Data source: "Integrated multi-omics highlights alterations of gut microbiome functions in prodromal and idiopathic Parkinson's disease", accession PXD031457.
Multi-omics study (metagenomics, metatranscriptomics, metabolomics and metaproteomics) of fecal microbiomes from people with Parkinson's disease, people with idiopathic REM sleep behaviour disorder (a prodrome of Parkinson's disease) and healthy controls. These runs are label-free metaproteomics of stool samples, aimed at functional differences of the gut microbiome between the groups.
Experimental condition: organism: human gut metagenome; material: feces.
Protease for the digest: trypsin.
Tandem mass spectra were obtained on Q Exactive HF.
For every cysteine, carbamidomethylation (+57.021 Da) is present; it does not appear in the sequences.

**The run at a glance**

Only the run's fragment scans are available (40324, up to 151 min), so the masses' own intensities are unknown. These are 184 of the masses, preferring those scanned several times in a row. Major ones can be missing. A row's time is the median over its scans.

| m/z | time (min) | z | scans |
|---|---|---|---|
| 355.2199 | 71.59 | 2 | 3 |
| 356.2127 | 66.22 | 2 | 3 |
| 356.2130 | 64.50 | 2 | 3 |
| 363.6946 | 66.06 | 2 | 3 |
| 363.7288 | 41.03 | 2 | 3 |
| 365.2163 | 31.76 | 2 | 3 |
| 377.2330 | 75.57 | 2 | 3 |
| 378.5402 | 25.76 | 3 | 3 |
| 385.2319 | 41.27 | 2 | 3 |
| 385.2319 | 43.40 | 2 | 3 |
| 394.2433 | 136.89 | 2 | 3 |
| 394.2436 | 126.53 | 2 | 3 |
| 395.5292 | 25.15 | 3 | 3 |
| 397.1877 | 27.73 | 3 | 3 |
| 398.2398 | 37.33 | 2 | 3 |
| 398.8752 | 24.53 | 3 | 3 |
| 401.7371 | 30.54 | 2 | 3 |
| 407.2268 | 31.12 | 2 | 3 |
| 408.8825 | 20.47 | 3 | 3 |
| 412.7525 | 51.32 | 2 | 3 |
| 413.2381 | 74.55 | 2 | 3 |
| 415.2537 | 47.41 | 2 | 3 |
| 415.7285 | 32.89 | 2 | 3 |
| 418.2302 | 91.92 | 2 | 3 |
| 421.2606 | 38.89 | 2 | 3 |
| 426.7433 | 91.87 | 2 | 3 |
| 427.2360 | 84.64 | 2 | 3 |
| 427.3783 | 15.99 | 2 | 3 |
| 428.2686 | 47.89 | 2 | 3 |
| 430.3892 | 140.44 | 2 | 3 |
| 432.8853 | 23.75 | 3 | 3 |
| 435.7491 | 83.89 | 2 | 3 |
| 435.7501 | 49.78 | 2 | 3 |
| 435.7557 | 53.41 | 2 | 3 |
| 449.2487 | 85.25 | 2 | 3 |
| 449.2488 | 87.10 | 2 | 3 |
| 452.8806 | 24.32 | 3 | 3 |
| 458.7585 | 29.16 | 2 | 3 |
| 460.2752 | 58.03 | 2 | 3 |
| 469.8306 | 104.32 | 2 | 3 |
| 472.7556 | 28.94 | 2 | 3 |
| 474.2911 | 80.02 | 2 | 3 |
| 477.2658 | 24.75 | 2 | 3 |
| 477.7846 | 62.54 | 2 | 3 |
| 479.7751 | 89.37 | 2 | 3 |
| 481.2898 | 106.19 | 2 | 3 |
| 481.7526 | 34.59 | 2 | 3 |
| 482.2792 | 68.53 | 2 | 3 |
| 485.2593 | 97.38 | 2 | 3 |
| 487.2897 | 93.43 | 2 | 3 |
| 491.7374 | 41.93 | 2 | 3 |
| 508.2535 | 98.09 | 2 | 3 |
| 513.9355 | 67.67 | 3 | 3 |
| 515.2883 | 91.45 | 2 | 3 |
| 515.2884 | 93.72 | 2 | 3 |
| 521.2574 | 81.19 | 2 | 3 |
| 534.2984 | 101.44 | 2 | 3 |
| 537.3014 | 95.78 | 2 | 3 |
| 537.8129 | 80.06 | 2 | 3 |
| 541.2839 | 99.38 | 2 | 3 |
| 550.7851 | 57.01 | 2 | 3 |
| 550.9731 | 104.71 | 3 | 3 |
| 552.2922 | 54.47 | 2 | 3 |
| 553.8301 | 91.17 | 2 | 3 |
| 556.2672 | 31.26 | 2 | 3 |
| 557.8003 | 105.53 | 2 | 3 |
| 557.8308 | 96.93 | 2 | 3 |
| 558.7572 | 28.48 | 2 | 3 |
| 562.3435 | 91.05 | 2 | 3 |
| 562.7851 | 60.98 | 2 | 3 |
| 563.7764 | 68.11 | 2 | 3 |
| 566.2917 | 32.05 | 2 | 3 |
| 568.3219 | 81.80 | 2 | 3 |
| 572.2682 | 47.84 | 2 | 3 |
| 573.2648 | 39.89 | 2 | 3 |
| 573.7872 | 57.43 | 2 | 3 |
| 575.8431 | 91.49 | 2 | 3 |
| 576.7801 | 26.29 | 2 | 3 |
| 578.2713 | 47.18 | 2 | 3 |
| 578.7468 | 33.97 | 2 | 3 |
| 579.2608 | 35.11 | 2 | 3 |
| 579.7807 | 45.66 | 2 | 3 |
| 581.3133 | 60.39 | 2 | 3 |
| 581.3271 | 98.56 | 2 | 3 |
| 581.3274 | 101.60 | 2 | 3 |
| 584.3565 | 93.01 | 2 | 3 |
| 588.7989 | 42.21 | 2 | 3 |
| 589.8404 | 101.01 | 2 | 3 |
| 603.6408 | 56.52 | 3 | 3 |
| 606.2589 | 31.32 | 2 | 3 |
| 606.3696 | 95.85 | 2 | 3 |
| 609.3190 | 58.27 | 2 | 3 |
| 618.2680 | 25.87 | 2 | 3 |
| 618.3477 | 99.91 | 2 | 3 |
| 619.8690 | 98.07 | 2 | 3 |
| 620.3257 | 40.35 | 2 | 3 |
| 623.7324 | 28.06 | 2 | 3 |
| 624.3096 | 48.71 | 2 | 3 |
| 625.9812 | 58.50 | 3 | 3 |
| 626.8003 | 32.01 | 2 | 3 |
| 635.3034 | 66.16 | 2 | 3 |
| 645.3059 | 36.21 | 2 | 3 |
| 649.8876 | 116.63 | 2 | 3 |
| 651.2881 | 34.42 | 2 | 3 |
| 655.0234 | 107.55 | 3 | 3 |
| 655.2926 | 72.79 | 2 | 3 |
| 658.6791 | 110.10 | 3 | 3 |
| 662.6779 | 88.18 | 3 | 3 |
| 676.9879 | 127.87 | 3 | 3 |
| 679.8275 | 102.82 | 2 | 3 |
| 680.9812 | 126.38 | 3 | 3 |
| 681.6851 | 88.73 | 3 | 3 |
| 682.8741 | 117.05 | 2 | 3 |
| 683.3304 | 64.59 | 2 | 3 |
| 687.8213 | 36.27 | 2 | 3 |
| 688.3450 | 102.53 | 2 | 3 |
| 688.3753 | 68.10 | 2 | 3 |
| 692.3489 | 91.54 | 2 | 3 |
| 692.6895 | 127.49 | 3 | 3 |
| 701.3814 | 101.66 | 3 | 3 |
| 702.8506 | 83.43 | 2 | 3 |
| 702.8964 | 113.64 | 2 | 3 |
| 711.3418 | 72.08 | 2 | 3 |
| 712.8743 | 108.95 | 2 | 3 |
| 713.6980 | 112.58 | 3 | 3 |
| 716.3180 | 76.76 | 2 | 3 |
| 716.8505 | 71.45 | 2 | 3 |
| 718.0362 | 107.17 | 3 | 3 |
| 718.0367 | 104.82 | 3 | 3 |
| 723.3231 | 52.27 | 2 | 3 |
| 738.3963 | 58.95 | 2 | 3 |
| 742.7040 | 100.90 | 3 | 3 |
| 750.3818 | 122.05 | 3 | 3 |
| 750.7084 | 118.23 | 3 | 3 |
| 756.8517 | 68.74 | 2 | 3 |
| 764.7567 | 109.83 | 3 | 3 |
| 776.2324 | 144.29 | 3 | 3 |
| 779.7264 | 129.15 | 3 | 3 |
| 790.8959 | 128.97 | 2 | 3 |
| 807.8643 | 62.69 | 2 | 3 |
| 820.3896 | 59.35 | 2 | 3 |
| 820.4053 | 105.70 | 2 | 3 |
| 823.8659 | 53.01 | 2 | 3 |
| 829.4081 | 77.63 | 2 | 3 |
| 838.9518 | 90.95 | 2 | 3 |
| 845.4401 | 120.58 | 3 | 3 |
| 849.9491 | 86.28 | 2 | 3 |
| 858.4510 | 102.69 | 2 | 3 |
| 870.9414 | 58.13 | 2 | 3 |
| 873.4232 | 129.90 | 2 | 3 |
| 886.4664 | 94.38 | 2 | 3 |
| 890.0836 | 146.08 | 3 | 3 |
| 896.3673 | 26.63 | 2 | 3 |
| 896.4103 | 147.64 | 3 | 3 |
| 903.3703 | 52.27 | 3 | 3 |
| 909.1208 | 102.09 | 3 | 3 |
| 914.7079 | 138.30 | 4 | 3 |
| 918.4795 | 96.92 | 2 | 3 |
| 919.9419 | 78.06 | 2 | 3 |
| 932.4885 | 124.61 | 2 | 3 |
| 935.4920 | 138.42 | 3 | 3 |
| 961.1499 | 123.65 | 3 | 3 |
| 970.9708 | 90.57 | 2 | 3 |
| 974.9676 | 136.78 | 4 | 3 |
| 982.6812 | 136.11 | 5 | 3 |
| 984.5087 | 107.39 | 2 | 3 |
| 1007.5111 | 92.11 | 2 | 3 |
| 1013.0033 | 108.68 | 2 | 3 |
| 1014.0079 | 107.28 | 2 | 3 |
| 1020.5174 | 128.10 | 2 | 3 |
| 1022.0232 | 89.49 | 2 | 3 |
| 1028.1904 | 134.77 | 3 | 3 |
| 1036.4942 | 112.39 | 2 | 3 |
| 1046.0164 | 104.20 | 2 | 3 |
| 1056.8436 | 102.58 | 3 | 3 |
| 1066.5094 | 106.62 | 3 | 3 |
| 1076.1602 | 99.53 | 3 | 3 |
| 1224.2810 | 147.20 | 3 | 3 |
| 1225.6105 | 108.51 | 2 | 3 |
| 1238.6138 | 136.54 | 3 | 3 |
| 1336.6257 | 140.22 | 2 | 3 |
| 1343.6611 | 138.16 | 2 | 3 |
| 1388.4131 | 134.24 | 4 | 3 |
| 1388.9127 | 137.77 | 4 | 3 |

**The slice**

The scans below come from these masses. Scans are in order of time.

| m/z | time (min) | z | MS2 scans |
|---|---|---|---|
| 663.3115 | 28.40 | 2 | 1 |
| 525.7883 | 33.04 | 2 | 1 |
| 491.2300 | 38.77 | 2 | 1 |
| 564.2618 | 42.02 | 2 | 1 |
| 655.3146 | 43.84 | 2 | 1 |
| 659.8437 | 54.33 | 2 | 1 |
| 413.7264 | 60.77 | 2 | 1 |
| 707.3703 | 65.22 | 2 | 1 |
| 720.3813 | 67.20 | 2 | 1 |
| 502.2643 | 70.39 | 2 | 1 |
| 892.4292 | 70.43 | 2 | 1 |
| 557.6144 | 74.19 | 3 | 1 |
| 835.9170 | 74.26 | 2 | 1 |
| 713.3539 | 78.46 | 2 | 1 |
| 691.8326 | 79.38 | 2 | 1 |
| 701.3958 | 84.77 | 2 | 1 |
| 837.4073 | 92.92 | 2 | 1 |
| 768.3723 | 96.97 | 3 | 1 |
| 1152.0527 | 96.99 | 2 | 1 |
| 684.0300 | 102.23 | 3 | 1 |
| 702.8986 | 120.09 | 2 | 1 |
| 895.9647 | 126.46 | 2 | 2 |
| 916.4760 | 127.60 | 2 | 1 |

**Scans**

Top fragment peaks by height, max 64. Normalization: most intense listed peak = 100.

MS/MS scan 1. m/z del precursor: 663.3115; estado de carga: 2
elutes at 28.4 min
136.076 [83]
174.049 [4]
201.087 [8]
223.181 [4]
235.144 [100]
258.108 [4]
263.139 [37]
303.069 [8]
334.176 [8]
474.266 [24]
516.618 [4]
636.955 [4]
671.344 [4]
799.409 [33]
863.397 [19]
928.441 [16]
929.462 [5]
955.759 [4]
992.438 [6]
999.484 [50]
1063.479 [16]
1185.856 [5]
Proposed peptides:
#1 YVAEGANM[Oxidation]PTTR | good, 90%
Annotation: y4+ at 474.27, y8+ at 863.40, y9+ at 992.44, y10+ at 1063.48, b2+ at 263.14, b3+ at 334.18, y6-CH4SO+ at 671.34, y8-CH4SO+ at 799.41, y9-CH4SO+ at 928.44, y10-CH4SO+ at 999.48, a2+ at 235.14, internal-AE at 201.09, internal-AEG at 258.11, imm Y at 136.08

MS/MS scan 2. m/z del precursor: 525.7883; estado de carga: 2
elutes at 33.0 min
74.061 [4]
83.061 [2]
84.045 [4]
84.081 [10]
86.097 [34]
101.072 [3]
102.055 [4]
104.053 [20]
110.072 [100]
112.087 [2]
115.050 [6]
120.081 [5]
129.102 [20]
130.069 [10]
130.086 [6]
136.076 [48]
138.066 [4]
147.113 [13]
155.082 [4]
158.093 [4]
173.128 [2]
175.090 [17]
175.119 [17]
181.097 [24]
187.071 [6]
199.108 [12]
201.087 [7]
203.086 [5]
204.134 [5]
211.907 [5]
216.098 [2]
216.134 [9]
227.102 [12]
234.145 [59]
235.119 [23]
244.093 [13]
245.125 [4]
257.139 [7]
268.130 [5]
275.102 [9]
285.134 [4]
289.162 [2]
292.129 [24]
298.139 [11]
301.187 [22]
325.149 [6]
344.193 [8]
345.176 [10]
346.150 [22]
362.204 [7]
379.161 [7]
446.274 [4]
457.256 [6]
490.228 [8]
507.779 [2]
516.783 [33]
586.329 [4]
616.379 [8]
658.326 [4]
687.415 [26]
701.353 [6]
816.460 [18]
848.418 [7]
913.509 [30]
Proposed peptides:
#1 HPEAVAAISR | firm, 99%
Annotation: y1+ at 175.12, y4+ at 446.27, y6+ at 616.38, y7+ at 687.42, y8+ at 816.46, y9+ at 913.51, y9++ at 457.26, b2+ at 235.12, y1-NH3+ at 158.09, y2-NH3+ at 245.13, b3-H2O+ at 346.15, b7-H2O+ at 658.33, precursor-H2O++ at 516.78, internal-PE-CO at 199.11, internal-EA at 201.09, internal-PE at 227.10, internal-PEA at 298.14, imm E-H2O at 84.05, imm L/I at 86.10, imm E at 102.06, imm H at 110.07, imm R-NH3 at 112.09

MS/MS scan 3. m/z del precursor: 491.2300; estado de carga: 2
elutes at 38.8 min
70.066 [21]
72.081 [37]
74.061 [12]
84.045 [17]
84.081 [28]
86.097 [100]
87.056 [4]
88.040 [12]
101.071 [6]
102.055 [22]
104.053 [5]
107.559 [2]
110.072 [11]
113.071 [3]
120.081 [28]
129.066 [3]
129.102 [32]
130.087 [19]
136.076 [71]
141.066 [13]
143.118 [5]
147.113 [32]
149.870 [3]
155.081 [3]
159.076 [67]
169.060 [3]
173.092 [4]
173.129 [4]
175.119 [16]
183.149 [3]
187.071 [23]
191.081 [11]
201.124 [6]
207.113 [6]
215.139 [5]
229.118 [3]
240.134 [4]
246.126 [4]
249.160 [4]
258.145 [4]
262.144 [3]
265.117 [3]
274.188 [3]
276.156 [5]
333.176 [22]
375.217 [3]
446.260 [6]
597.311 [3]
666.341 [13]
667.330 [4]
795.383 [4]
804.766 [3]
Proposed peptides:
#1 DAEGYLGEK | firm, 99%
Annotation: y1+ at 147.11, y2+ at 276.16, y3+ at 333.18, y4+ at 446.26, y6+ at 666.34, y7+ at 795.38, b2+ at 187.07, y1-H2O+ at 129.10, y1-NH3+ at 130.09, y2-H2O+ at 258.15, b2-H2O+ at 169.06, a1+ at 88.04, a2+ at 159.08, imm E-H2O at 84.05, imm K-NH3 at 84.08, imm L/I at 86.10, imm E at 102.06, imm Y at 136.08

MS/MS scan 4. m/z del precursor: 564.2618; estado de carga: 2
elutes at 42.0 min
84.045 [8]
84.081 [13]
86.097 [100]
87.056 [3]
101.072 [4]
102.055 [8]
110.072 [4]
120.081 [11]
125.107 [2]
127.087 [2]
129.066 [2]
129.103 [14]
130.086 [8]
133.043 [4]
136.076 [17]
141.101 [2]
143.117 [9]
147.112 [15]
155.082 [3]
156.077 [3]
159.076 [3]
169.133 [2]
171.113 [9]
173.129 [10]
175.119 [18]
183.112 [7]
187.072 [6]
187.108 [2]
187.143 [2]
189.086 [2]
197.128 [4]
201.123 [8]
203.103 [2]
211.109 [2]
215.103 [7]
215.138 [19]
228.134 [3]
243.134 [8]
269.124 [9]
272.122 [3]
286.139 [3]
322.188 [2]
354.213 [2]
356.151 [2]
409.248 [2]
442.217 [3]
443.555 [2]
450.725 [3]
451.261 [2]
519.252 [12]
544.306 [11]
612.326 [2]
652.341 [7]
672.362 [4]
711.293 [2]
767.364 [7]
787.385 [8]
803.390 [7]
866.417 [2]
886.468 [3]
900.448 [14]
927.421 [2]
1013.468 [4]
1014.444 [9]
Proposed peptides:
#1 LSCDSNYIR | good, 95%
Annotation: y1+ at 175.12, y3+ at 451.26, y5+ at 652.34, y6+ at 767.36, y7+ at 927.42, y8+ at 1014.44, b2+ at 201.12, b2-H2O+ at 183.11, a2+ at 173.13, imm L/I at 86.10, imm N at 87.06, imm C(cam) at 133.04, imm Y at 136.08

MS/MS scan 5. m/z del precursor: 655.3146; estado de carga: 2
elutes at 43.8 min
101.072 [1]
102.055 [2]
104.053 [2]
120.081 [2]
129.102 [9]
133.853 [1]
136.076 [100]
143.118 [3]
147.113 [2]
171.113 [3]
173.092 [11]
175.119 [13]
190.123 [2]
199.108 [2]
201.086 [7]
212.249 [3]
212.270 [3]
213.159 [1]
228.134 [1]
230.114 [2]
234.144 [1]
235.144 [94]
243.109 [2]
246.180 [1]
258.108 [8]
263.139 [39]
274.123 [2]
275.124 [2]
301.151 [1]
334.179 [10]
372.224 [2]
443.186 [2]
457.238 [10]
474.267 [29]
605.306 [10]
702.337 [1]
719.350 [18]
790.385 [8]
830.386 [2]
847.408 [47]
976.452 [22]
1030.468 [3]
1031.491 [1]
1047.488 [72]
Relative to scan 1, the neutral mass is about 15.99 Da lighter. Shared peaks include scan 1's b2+, b3+ and y4+. Moved by the same mass: that scan's y8+ to 847.41, y9+ to 976.45, y10+ to 1047.49.
Proposed peptides:
#1 YVAEGANMPTTR | firm, 99%
Annotation: y1+ at 175.12, y4+ at 474.27, y5+ at 605.31, y6+ at 719.35, y7+ at 790.39, y8+ at 847.41, y9+ at 976.45, y10+ at 1047.49, b2+ at 263.14, b3+ at 334.18, y4-NH3+ at 457.24, y8-NH3+ at 830.39, y10-NH3+ at 1030.47, a2+ at 235.14, internal-VA-CO at 143.12, internal-VA at 171.11, internal-AE-CO at 173.09, internal-PT at 199.11, internal-AE at 201.09, internal-GAN at 243.11, internal-AEG at 258.11, imm E at 102.06, imm M at 104.05, imm Y at 136.08

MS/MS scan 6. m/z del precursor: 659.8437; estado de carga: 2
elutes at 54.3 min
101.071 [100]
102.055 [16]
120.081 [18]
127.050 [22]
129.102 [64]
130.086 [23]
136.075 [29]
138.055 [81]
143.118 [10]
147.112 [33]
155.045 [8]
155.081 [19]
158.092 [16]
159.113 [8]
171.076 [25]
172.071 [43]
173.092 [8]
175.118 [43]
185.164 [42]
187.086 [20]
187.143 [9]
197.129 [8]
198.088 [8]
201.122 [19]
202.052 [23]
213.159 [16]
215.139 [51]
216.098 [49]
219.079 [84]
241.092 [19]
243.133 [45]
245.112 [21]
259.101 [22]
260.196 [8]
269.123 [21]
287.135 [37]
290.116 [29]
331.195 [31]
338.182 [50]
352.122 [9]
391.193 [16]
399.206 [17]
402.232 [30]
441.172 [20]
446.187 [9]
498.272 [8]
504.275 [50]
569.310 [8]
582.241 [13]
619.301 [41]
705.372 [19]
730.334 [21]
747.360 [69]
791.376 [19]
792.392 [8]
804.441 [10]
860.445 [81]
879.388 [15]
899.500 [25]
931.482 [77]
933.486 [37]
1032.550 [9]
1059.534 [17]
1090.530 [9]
Proposed peptides:
#1 ASQVEVSATDAIK | good, 90%
Annotation: y1+ at 147.11, y2+ at 260.20, y7+ at 705.37, y8+ at 804.44, y9+ at 933.49, y10+ at 1032.55, b3+ at 287.14, y1-H2O+ at 129.10, y1-NH3+ at 130.09, b3-H2O+ at 269.12, imm Q at 101.07, imm E at 102.06

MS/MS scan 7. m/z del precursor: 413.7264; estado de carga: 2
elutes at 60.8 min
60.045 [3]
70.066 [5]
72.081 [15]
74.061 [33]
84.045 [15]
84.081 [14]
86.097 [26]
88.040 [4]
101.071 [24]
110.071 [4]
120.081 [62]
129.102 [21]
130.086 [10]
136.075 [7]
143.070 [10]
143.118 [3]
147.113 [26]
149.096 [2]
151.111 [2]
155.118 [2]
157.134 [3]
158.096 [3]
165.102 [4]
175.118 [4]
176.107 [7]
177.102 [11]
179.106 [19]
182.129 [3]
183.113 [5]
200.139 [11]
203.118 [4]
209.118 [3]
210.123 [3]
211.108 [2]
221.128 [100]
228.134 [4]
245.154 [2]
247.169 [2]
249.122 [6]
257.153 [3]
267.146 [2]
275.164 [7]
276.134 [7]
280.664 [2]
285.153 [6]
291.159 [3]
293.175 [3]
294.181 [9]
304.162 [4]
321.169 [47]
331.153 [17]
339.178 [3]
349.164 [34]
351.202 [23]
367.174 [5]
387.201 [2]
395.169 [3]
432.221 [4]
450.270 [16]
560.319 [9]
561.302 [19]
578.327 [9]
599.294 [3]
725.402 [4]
Proposed peptides:
#1 TFQVGFK | firm, 99%
Annotation: y1+ at 147.11, y2+ at 294.18, y3+ at 351.20, y4+ at 450.27, y5+ at 578.33, y6+ at 725.40, b2+ at 249.12, y1-H2O+ at 129.10, y1-NH3+ at 130.09, y5-NH3+ at 561.30, a1+ at 74.06, a2+ at 221.13, internal-QV-CO at 200.14, internal-QV at 228.13, internal-FQ at 276.13, internal-QVG at 285.15, internal-VGF at 304.16, internal-FQVG at 432.22, imm V at 72.08, imm Q-NH3 at 84.05, imm K-NH3 at 84.08, imm Q at 101.07, imm F at 120.08

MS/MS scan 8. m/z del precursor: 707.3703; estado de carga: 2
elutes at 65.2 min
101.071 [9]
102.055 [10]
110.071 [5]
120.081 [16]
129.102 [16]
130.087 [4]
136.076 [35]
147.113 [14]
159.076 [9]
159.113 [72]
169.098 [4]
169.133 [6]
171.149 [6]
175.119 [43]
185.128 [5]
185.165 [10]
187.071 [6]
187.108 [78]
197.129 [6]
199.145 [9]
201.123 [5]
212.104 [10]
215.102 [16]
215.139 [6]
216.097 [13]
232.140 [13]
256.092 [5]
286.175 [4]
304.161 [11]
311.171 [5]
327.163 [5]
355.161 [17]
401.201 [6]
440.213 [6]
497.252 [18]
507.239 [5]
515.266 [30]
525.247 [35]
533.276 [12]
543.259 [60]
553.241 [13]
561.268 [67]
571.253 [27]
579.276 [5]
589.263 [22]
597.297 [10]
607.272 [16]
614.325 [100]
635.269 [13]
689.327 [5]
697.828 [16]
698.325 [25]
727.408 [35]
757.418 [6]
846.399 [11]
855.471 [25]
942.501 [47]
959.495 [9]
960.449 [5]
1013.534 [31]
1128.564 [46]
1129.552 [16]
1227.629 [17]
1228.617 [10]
Proposed peptides:
#1 SVVDASQLPNVER | firm, 99%
Annotation: y1+ at 175.12, y2+ at 304.16, y5+ at 614.33, y6+ at 727.41, y7+ at 855.47, y8+ at 942.50, y9+ at 1013.53, y10+ at 1128.56, y11+ at 1227.63, b2+ at 187.11, b3+ at 286.18, b4+ at 401.20, y5-NH3+ at 597.30, b2-H2O+ at 169.10, a2+ at 159.11, internal-AS at 159.08, internal-VV-CO at 171.15, internal-DA at 187.07, internal-VV at 199.15, internal-PN at 212.10, internal-VD at 215.10, internal-SQ at 216.10, internal-PNV at 311.17, internal-PNVE at 440.21, imm Q at 101.07, imm E at 102.06, y10+ 13C at 1129.55, y11+ 13C at 1228.62

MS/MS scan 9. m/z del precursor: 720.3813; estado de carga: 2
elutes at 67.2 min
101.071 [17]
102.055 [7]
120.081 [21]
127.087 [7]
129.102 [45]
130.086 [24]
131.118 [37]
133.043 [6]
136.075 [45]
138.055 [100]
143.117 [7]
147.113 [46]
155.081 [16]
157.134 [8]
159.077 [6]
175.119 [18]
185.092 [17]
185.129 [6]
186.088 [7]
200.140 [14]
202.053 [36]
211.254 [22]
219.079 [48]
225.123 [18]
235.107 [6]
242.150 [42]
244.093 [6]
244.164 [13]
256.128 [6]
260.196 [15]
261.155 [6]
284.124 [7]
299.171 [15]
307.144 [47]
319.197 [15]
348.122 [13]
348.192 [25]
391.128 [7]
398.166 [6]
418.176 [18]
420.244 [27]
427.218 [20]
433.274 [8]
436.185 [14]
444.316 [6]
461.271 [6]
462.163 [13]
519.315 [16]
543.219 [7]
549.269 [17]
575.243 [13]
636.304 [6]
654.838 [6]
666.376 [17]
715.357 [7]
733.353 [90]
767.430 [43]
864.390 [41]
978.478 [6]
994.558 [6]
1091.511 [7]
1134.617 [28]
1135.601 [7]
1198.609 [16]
Proposed peptides:
#1 IQGM[Oxidation]NITFVTTAK | firm, 99%
Annotation: y1+ at 147.11, y3+ at 319.20, y4+ at 420.24, y5+ at 519.32, y6+ at 666.38, y7+ at 767.43, y9+ at 994.56, y11+ at 1198.61, b2+ at 242.15, b3+ at 299.17, y1-H2O+ at 129.10, y1-NH3+ at 130.09, y2-H2O+ at 200.14, y11-CH4SO+ at 1134.62, y12-H2O++ at 654.84, b2-NH3+ at 225.12, b5-NH3+ at 543.22, internal-TFV at 348.19, internal-ITFV at 461.27, imm Q at 101.07, imm F at 120.08

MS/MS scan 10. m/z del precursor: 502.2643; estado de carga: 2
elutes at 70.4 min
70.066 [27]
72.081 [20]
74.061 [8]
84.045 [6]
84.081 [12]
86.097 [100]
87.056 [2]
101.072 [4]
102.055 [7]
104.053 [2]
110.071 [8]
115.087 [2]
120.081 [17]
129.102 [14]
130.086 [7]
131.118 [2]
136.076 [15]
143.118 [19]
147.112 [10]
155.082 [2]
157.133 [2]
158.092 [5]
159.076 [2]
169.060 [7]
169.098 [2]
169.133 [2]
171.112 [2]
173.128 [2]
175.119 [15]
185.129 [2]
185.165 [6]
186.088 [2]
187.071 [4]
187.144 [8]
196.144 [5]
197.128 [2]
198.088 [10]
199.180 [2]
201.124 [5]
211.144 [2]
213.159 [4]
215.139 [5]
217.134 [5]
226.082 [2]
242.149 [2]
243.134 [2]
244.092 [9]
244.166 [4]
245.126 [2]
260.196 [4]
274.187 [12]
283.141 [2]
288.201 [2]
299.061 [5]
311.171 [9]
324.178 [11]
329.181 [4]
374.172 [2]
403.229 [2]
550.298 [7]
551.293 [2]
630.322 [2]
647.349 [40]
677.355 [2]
Proposed peptides:
#1 EGGIPFEVR | good, 95%
Annotation: y1+ at 175.12, y2+ at 274.19, y3+ at 403.23, y4+ at 550.30, y5+ at 647.35, y5++ at 324.18, b2+ at 187.07, b3+ at 244.09, y1-NH3+ at 158.09, y5-NH3+ at 630.32, b2-H2O+ at 169.06, b3-H2O+ at 226.08, a1+ at 102.06, a2+ at 159.08, internal-GI-CO at 143.12, internal-GI at 171.11, internal-IP at 211.14, internal-PF-CO at 217.13, internal-PF at 245.13, internal-PFE at 374.17, imm P at 70.07, imm V at 72.08, imm E-H2O at 84.05, imm L/I at 86.10, imm F at 120.08, y4+ 13C at 551.29

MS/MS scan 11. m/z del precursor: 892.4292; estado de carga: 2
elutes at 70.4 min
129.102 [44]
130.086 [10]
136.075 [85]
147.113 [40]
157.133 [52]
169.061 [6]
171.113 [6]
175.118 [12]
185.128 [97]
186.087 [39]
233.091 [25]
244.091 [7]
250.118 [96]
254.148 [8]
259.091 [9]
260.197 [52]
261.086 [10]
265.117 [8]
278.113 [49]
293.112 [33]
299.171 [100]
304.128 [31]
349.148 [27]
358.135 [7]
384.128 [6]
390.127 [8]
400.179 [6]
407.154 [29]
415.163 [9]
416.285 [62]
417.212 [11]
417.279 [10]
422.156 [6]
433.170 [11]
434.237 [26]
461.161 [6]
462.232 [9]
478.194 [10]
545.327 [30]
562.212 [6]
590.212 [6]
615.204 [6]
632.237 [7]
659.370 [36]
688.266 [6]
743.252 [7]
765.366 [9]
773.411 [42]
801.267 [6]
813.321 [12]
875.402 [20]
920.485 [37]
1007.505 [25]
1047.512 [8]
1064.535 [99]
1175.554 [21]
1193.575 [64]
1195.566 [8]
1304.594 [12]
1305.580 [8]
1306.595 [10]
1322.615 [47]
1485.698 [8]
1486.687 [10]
Proposed peptides:
#1 IANYEEGSFNNEGVLK | firm, 99%
Annotation: y1+ at 147.11, y2+ at 260.20, y4+ at 416.29, y5+ at 545.33, y6+ at 659.37, y7+ at 773.41, y8+ at 920.49, y9+ at 1007.51, y10+ at 1064.54, y11+ at 1193.58, y12+ at 1322.62, y13+ at 1485.70, b2+ at 185.13, b3+ at 299.17, b4+ at 462.23, y1-H2O+ at 129.10, y1-NH3+ at 130.09, y10-NH3+ at 1047.51, y11-H2O+ at 1175.55, y12-H2O+ at 1304.59, y12-NH3+ at 1305.58, a2+ at 157.13, a4+ at 434.24, internal-AN at 186.09, internal-NE at 244.09, internal-NY-CO at 250.12, internal-EE at 259.09, internal-YE-CO at 265.12, internal-NY at 278.11, internal-YE at 293.11, internal-ANY at 349.15, internal-NNE at 358.14, internal-NEGV at 400.18, internal-NYE at 407.15, internal-YEE at 422.16, internal-ANYE at 478.19, imm Y at 136.08, y12-NH3+ 13C at 1306.60, y13+ 13C at 1486.69

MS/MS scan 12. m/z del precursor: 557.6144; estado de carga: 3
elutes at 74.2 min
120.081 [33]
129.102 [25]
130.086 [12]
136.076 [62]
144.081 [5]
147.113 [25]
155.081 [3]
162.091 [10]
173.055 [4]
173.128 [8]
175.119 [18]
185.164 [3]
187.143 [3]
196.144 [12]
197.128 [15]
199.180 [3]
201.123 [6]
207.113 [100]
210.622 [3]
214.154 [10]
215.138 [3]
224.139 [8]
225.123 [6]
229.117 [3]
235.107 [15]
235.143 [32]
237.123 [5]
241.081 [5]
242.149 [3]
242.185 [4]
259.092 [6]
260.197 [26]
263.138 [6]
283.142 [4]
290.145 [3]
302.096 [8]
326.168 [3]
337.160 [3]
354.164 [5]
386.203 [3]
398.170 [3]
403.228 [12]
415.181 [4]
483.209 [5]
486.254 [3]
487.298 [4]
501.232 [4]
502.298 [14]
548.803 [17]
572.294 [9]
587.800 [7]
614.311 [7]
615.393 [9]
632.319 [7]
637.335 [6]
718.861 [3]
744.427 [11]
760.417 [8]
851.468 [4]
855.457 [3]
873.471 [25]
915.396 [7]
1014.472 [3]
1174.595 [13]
Proposed peptides:
#1 SFYVGDELKQEDIK | firm, 99%
Annotation: y1+ at 147.11, y2+ at 260.20, y5+ at 632.32, y6+ at 760.42, y10+ at 1174.60, y10++ at 587.80, y11++ at 637.34, y12++ at 718.86, b2+ at 235.11, b3+ at 398.17, y1-H2O+ at 129.10, y1-NH3+ at 130.09, y2-H2O+ at 242.19, y4-H2O+ at 486.25, y5-H2O+ at 614.31, a2+ at 207.11, internal-GD at 173.06, internal-DI-CO at 201.12, internal-DI at 229.12, internal-YV-CO at 235.14, internal-YV at 263.14, internal-GDE at 302.10, internal-KQE at 386.20, internal-GDEL at 415.18, internal-KQED at 501.23, imm F at 120.08, imm Y at 136.08

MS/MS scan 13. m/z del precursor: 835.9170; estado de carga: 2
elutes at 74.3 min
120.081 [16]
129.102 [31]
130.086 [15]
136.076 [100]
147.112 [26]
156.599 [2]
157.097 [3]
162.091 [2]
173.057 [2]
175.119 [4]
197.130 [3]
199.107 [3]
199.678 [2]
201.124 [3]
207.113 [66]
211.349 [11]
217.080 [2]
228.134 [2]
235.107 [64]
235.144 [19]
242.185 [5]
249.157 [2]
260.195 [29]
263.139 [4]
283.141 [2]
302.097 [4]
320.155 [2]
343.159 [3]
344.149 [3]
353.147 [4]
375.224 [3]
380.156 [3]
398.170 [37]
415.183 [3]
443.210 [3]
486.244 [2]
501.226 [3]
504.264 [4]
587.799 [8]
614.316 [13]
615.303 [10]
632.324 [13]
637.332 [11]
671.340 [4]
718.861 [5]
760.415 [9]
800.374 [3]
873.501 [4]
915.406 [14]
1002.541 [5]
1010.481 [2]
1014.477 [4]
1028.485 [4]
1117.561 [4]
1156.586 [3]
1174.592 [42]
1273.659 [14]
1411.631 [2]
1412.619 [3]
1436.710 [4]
Same neutral mass as scan 12, in a different charge state and at about the same time. The peaks in common include that scan's y1+, y2+, y5+, y6+, y10+, y10++, y11++ and y12++.
Proposed peptides:
#1 SFYVGDELKQEDIK | firm, 99%
Annotation: y1+ at 147.11, y2+ at 260.20, y3+ at 375.22, y4+ at 504.26, y5+ at 632.32, y6+ at 760.42, y7+ at 873.50, y8+ at 1002.54, y9+ at 1117.56, y10+ at 1174.59, y10++ at 587.80, y11+ at 1273.66, y11++ at 637.33, y12+ at 1436.71, y12++ at 718.86, b2+ at 235.11, b3+ at 398.17, b12+ at 1411.63, y1-H2O+ at 129.10, y1-NH3+ at 130.09, y2-H2O+ at 242.19, y5-H2O+ at 614.32, y5-NH3+ at 615.30, y10-H2O+ at 1156.59, b3-H2O+ at 380.16, a2+ at 207.11, internal-VG at 157.10, internal-GD at 173.06, internal-YV-CO at 235.14, internal-YV at 263.14, internal-GDE at 302.10, internal-YVG at 320.16, internal-GDEL at 415.18, internal-KQED at 501.23, imm F at 120.08, imm Y at 136.08, b12+ 13C at 1412.62

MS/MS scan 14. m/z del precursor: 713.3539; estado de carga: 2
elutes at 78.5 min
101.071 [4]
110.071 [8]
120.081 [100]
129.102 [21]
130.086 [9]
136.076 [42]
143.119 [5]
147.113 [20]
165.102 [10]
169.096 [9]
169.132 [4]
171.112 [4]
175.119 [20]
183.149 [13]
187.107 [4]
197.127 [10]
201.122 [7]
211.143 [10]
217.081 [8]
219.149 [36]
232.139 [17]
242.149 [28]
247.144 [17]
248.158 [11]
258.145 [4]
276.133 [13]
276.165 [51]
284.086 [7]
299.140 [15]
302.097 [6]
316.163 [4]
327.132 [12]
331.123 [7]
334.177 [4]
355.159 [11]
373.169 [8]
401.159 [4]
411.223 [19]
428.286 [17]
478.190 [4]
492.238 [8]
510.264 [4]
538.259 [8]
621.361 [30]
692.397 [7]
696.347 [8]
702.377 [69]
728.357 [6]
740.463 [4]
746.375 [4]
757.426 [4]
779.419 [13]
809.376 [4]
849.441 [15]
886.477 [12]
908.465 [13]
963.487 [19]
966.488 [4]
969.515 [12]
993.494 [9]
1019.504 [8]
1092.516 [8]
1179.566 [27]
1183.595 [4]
Proposed peptides:
#1 VFSENFPITDTR | firm, 99%
Annotation: y1+ at 175.12, y2+ at 276.17, y4+ at 492.24, y6+ at 702.38, y7+ at 849.44, y8+ at 963.49, y9+ at 1092.52, y10+ at 1179.57, b2+ at 247.14, b3+ at 334.18, y9-NH3++ at 538.26, b3-H2O+ at 316.16, a2+ at 219.15, internal-PI-CO at 183.15, internal-PI at 211.14, internal-SE at 217.08, internal-SEN at 331.12, internal-FSEN at 478.19, imm F at 120.08

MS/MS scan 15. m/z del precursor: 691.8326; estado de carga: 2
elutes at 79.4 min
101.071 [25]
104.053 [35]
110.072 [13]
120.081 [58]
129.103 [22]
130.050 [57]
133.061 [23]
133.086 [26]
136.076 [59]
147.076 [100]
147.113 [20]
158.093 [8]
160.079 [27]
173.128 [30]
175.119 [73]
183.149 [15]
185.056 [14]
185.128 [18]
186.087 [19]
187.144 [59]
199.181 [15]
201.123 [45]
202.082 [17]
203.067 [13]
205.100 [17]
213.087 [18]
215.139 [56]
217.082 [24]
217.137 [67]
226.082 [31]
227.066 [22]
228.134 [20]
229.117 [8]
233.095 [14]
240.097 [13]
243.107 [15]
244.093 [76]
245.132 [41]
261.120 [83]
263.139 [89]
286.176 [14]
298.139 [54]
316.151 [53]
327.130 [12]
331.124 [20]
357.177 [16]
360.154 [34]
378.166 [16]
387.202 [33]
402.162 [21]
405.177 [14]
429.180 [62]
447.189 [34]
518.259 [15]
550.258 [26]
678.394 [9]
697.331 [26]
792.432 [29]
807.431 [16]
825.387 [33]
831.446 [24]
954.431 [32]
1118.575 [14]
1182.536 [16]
Proposed peptides:
#1 LSDLEQFYPDR | firm, 99%
Annotation: y1+ at 175.12, y3+ at 387.20, y4+ at 550.26, y5+ at 697.33, y6+ at 825.39, y7+ at 954.43, y9+ at 1182.54, b2+ at 201.12, b3+ at 316.15, y1-NH3+ at 158.09, b3-H2O+ at 298.14, a2+ at 173.13, internal-EQF at 405.18, internal-LEQF at 518.26, imm Q at 101.07, imm F at 120.08, imm Y at 136.08

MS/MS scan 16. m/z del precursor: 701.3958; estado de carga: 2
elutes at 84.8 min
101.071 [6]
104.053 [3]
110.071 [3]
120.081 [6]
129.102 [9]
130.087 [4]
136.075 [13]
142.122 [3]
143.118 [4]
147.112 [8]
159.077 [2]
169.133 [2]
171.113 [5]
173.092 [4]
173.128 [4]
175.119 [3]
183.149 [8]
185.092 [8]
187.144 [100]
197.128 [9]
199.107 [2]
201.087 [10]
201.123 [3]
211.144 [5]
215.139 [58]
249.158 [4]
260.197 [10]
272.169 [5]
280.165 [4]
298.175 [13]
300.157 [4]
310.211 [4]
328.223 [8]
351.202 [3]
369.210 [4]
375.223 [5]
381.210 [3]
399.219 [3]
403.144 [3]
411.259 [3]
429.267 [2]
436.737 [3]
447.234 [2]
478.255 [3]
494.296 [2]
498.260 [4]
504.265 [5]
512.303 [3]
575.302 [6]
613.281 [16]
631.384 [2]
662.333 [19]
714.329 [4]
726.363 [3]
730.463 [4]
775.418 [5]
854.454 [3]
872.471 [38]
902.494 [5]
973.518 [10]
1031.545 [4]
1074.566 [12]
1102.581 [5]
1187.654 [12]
Proposed peptides:
#1 TILTTPISAEDLK | firm, 99%
Annotation: y1+ at 147.11, y2+ at 260.20, y3+ at 375.22, y4+ at 504.27, y5+ at 575.30, y6+ at 662.33, y7+ at 775.42, y8+ at 872.47, y8++ at 436.74, y9+ at 973.52, y10+ at 1074.57, y11+ at 1187.65, b2+ at 215.14, b3+ at 328.22, b4+ at 429.27, y1-H2O+ at 129.10, y1-NH3+ at 130.09, y8-H2O+ at 854.45, y9-H2O++ at 478.26, b2-H2O+ at 197.13, b3-H2O+ at 310.21, b4-H2O+ at 411.26, b5-H2O+ at 512.30, a2+ at 187.14, internal-SA at 159.08, internal-TP-CO at 171.11, internal-AE-CO at 173.09, internal-IS-CO at 173.13, internal-PI-CO at 183.15, internal-TP at 199.11, internal-AE at 201.09, internal-IS at 201.12, internal-PI at 211.14, internal-PIS-H2O at 280.17, internal-PIS at 298.18, internal-TTP at 300.16, internal-PISA at 369.21, internal-TPIS at 399.22, internal-SAED at 403.14, internal-PISAE at 498.26, internal-PISAED at 613.28

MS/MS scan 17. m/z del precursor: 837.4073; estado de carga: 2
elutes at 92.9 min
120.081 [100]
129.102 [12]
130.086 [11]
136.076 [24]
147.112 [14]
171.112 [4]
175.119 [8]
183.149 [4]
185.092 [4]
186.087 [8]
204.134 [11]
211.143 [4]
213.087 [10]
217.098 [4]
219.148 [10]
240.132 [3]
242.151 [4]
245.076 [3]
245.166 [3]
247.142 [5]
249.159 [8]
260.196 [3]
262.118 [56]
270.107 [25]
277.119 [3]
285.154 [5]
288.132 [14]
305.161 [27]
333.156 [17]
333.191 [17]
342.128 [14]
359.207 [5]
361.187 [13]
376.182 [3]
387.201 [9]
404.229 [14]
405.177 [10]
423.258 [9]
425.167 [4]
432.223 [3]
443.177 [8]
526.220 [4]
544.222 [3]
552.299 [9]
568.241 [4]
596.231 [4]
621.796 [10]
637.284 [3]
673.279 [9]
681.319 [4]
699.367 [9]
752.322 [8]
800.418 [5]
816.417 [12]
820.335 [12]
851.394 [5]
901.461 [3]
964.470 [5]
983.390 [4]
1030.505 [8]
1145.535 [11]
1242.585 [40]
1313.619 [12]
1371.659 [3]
Proposed peptides:
#1 GGFVAPDETTFEYIK | firm, 99%
Annotation: y1+ at 147.11, y2+ at 260.20, y3+ at 423.26, y4+ at 552.30, y5+ at 699.37, y6+ at 800.42, y7+ at 901.46, y8+ at 1030.51, y9+ at 1145.54, y10+ at 1242.59, y10++ at 621.80, y11+ at 1313.62, b3+ at 262.12, b4+ at 361.19, b5+ at 432.22, y1-H2O+ at 129.10, y1-NH3+ at 130.09, a4+ at 333.19, a5+ at 404.23, internal-VA at 171.11, internal-PD-CO at 185.09, internal-PD at 213.09, internal-FV-CO at 219.15, internal-DE at 245.08, internal-FV at 247.14, internal-FE at 277.12, internal-PDE at 342.13, internal-PDET at 443.18, internal-PDETT at 544.22, imm F at 120.08, imm Y at 136.08

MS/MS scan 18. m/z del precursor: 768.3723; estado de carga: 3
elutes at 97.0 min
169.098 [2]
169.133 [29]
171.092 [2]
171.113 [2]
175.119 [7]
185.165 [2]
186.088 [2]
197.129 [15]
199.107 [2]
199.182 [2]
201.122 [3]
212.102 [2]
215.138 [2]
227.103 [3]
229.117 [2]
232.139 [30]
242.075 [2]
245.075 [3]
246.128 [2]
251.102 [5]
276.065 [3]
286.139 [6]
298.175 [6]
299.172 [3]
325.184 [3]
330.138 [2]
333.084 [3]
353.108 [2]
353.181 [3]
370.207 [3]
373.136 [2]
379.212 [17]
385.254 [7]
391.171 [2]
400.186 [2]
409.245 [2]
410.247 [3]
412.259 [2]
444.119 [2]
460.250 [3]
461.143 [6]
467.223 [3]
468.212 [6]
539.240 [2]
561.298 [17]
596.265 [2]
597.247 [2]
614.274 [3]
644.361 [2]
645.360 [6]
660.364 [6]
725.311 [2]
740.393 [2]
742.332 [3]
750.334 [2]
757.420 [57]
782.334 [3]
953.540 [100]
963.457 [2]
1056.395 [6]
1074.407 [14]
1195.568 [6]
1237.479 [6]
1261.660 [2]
Proposed peptides:
#1 QAGLDEQGCDYIPVPVTIDGR | firm, 99%
Annotation: y1+ at 175.12, y2+ at 232.14, y4+ at 460.25, y5+ at 561.30, y6+ at 660.36, y7+ at 757.42, y7++ at 379.21, y9+ at 953.54, b4+ at 370.21, b6+ at 614.27, b7+ at 742.33, b10+ at 1074.41, b11+ at 1237.48, y3-NH3+ at 330.14, y7-NH3+ at 740.39, b4-NH3+ at 353.18, b5-H2O+ at 467.22, b5-NH3+ at 468.21, b6-H2O+ at 596.27, b6-NH3+ at 597.25, b7-NH3+ at 725.31, b8-NH3+ at 782.33, b10-H2O+ at 1056.40, internal-PV-CO at 169.13, internal-GL at 171.11, internal-QG at 186.09, internal-PV at 197.13, internal-VT at 201.12, internal-TI at 215.14, internal-LD at 229.12, internal-DE at 245.08, internal-CD at 276.07, internal-GLD at 286.14, internal-PVT at 298.18, internal-GCD at 333.08, internal-DEQ at 373.14, internal-QGCD at 461.14

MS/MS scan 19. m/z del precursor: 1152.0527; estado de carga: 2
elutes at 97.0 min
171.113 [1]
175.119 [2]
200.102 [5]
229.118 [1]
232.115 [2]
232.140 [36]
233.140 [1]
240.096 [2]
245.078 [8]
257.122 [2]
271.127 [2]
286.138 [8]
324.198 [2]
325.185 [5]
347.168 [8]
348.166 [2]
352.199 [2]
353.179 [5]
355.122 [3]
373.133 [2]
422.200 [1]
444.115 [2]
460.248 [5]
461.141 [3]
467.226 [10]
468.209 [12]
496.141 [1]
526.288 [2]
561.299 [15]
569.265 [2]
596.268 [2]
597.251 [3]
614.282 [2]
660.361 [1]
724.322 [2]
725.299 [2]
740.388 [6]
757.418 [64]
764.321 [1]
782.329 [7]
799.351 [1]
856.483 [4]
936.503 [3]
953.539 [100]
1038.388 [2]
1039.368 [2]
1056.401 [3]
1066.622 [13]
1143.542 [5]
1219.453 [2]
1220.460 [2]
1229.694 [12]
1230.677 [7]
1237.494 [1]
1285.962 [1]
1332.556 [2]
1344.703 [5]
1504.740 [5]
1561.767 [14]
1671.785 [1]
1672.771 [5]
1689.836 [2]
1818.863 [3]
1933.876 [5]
The same neutral mass as scan 18, in a different charge state and at about the same time. Recurring here: that scan's b11+, y1+, y2+, y4+, y5+, y6+, y7+ and y9+.
Proposed peptides:
#1 QAGLDEQGCDYIPVPVTIDGR | firm, 99%
Annotation: y1+ at 175.12, y2+ at 232.14, y3+ at 347.17, y4+ at 460.25, y5+ at 561.30, y6+ at 660.36, y7+ at 757.42, y8+ at 856.48, y9+ at 953.54, y10+ at 1066.62, y11+ at 1229.69, y12+ at 1344.70, y13+ at 1504.74, y14+ at 1561.77, y15+ at 1689.84, y16+ at 1818.86, y17+ at 1933.88, b2+ at 200.10, b3+ at 257.12, b6+ at 614.28, b8+ at 799.35, b11+ at 1237.49, y7-NH3+ at 740.39, y9-NH3+ at 936.50, y15-H2O+ at 1671.79, y15-NH3+ at 1672.77, b3-NH3+ at 240.10, b4-H2O+ at 352.20, b4-NH3+ at 353.18, b5-H2O+ at 467.23, b5-NH3+ at 468.21, b6-H2O+ at 596.27, b6-NH3+ at 597.25, b7-H2O+ at 724.32, b7-NH3+ at 725.30, b8-NH3+ at 782.33, b10-H2O+ at 1056.40, b11-H2O+ at 1219.45, b11-NH3+ at 1220.46, b12-H2O+ at 1332.56, precursor-NH3++ at 1143.54, internal-GL at 171.11, internal-LD at 229.12, internal-DE at 245.08, internal-GLD at 286.14, internal-DEQ-H2O at 355.12, internal-DEQ at 373.13, internal-QGCD at 461.14, internal-GCDY at 496.14, internal-PVTID at 526.29, y2+ 13C at 233.14, y3+ 13C at 348.17, y11+ 13C at 1230.68

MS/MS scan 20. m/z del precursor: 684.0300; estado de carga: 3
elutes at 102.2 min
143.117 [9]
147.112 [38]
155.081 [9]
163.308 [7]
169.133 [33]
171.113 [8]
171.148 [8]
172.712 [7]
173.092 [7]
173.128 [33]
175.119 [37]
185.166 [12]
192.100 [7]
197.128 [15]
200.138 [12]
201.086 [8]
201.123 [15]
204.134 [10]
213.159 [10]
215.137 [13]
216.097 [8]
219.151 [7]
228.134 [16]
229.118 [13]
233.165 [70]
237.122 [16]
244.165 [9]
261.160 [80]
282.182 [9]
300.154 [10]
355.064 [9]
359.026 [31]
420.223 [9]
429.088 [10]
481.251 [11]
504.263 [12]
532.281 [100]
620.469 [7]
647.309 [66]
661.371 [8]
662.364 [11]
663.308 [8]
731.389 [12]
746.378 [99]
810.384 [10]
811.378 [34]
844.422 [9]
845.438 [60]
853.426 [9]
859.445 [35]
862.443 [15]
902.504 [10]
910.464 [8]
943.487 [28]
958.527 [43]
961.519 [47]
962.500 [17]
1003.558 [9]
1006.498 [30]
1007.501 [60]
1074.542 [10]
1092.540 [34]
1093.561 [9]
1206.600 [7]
Proposed peptides:
#1 EAPLHISNVMLVVDGQATR | firm, 99%
Annotation: y1+ at 175.12, y5+ at 532.28, y6+ at 647.31, y7+ at 746.38, y8+ at 845.44, y9+ at 958.53, b2+ at 201.09, b6+ at 661.37, b8+ at 862.44, b9+ at 961.52, b9++ at 481.25, b10+ at 1092.54, b8-H2O+ at 844.42, b9-H2O+ at 943.49, b10-H2O+ at 1074.54, a2+ at 173.09, internal-IS-CO at 173.13, internal-LV-CO at 185.17, internal-IS at 201.12, internal-LV at 213.16, internal-APL at 282.18, internal-PLHISN at 662.36, b10+ 13C at 1093.56

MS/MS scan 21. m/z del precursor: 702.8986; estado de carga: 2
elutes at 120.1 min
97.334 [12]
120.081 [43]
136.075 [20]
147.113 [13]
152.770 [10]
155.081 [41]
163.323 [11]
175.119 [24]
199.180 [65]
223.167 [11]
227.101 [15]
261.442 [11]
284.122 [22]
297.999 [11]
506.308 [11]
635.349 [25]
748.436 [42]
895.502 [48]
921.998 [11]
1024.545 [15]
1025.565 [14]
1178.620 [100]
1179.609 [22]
Proposed peptides:
#1 IIGPEFIELAFR | firm, 99%
Annotation: y1+ at 175.12, y4+ at 506.31, y5+ at 635.35, y6+ at 748.44, y7+ at 895.50, y8+ at 1024.55, y10+ at 1178.62, a2+ at 199.18, internal-GP at 155.08, internal-PE at 227.10, internal-GPE at 284.12, imm F at 120.08, y8+ 13C at 1025.57, y10+ 13C at 1179.61

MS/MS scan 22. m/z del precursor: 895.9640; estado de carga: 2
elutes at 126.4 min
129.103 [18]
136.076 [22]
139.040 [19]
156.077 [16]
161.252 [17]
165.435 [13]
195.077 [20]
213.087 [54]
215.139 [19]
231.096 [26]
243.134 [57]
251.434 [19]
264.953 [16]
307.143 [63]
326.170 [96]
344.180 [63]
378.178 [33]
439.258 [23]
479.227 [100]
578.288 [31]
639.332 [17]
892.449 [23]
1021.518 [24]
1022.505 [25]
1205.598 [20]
Proposed peptides:
#1 ETLLEAIENSLVTACK | firm, 99%
Annotation: y2+ at 307.14, y3+ at 378.18, y4+ at 479.23, y5+ at 578.29, y8+ at 892.45, y11+ at 1205.60, b2+ at 231.10, b3+ at 344.18, y1-H2O+ at 129.10, b2-H2O+ at 213.09, b3-H2O+ at 326.17, b4-H2O+ at 439.26, b6-H2O+ at 639.33, internal-TL at 215.14, internal-LE at 243.13

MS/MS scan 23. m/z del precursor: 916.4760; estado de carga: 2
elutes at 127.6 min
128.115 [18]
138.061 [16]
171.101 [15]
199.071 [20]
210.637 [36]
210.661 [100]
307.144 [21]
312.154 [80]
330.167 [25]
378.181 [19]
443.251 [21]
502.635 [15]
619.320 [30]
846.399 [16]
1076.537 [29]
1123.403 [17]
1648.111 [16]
Proposed peptides:
#1 DTLLEAIEQSLIQACK | good, 90%
Annotation: y2+ at 307.14, y3+ at 378.18, y5+ at 619.32, y9+ at 1076.54, b3+ at 330.17, b4+ at 443.25, b2-H2O+ at 199.07, b3-H2O+ at 312.15

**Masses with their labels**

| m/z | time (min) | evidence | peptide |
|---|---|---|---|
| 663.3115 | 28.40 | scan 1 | YVAEGANM[Oxidation]PTTR |
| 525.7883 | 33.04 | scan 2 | HPEAVAAISR |
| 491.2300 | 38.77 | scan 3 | DAEGYLGEK |
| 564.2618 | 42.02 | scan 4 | LSCDSNYIR |
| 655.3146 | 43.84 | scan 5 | YVAEGANMPTTR |
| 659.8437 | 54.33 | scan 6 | ASQVEVSATDAIK |
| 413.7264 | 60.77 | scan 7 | TFQVGFK |
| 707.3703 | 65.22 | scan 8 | SVVDASQLPNVER |
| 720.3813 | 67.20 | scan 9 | IQGM[Oxidation]NITFVTTAK |
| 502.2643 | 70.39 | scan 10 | EGGIPFEVR |
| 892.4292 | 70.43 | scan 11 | IANYEEGSFNNEGVLK |
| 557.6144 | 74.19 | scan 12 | SFYVGDELKQEDIK |
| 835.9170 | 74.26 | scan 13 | SFYVGDELKQEDIK |
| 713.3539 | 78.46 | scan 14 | VFSENFPITDTR |
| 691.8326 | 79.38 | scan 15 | LSDLEQFYPDR |
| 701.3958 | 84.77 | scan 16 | TILTTPISAEDLK |
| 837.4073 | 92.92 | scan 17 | GGFVAPDETTFEYIK |
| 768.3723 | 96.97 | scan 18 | QAGLDEQGCDYIPVPVTIDGR |
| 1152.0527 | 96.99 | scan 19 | QAGLDEQGCDYIPVPVTIDGR |
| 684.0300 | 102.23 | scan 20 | EAPLHISNVMLVVDGQATR |
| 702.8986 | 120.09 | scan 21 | IIGPEFIELAFR |
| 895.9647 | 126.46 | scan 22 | ETLLEAIENSLVTACK |
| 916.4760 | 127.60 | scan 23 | DTLLEAIEQSLIQACK |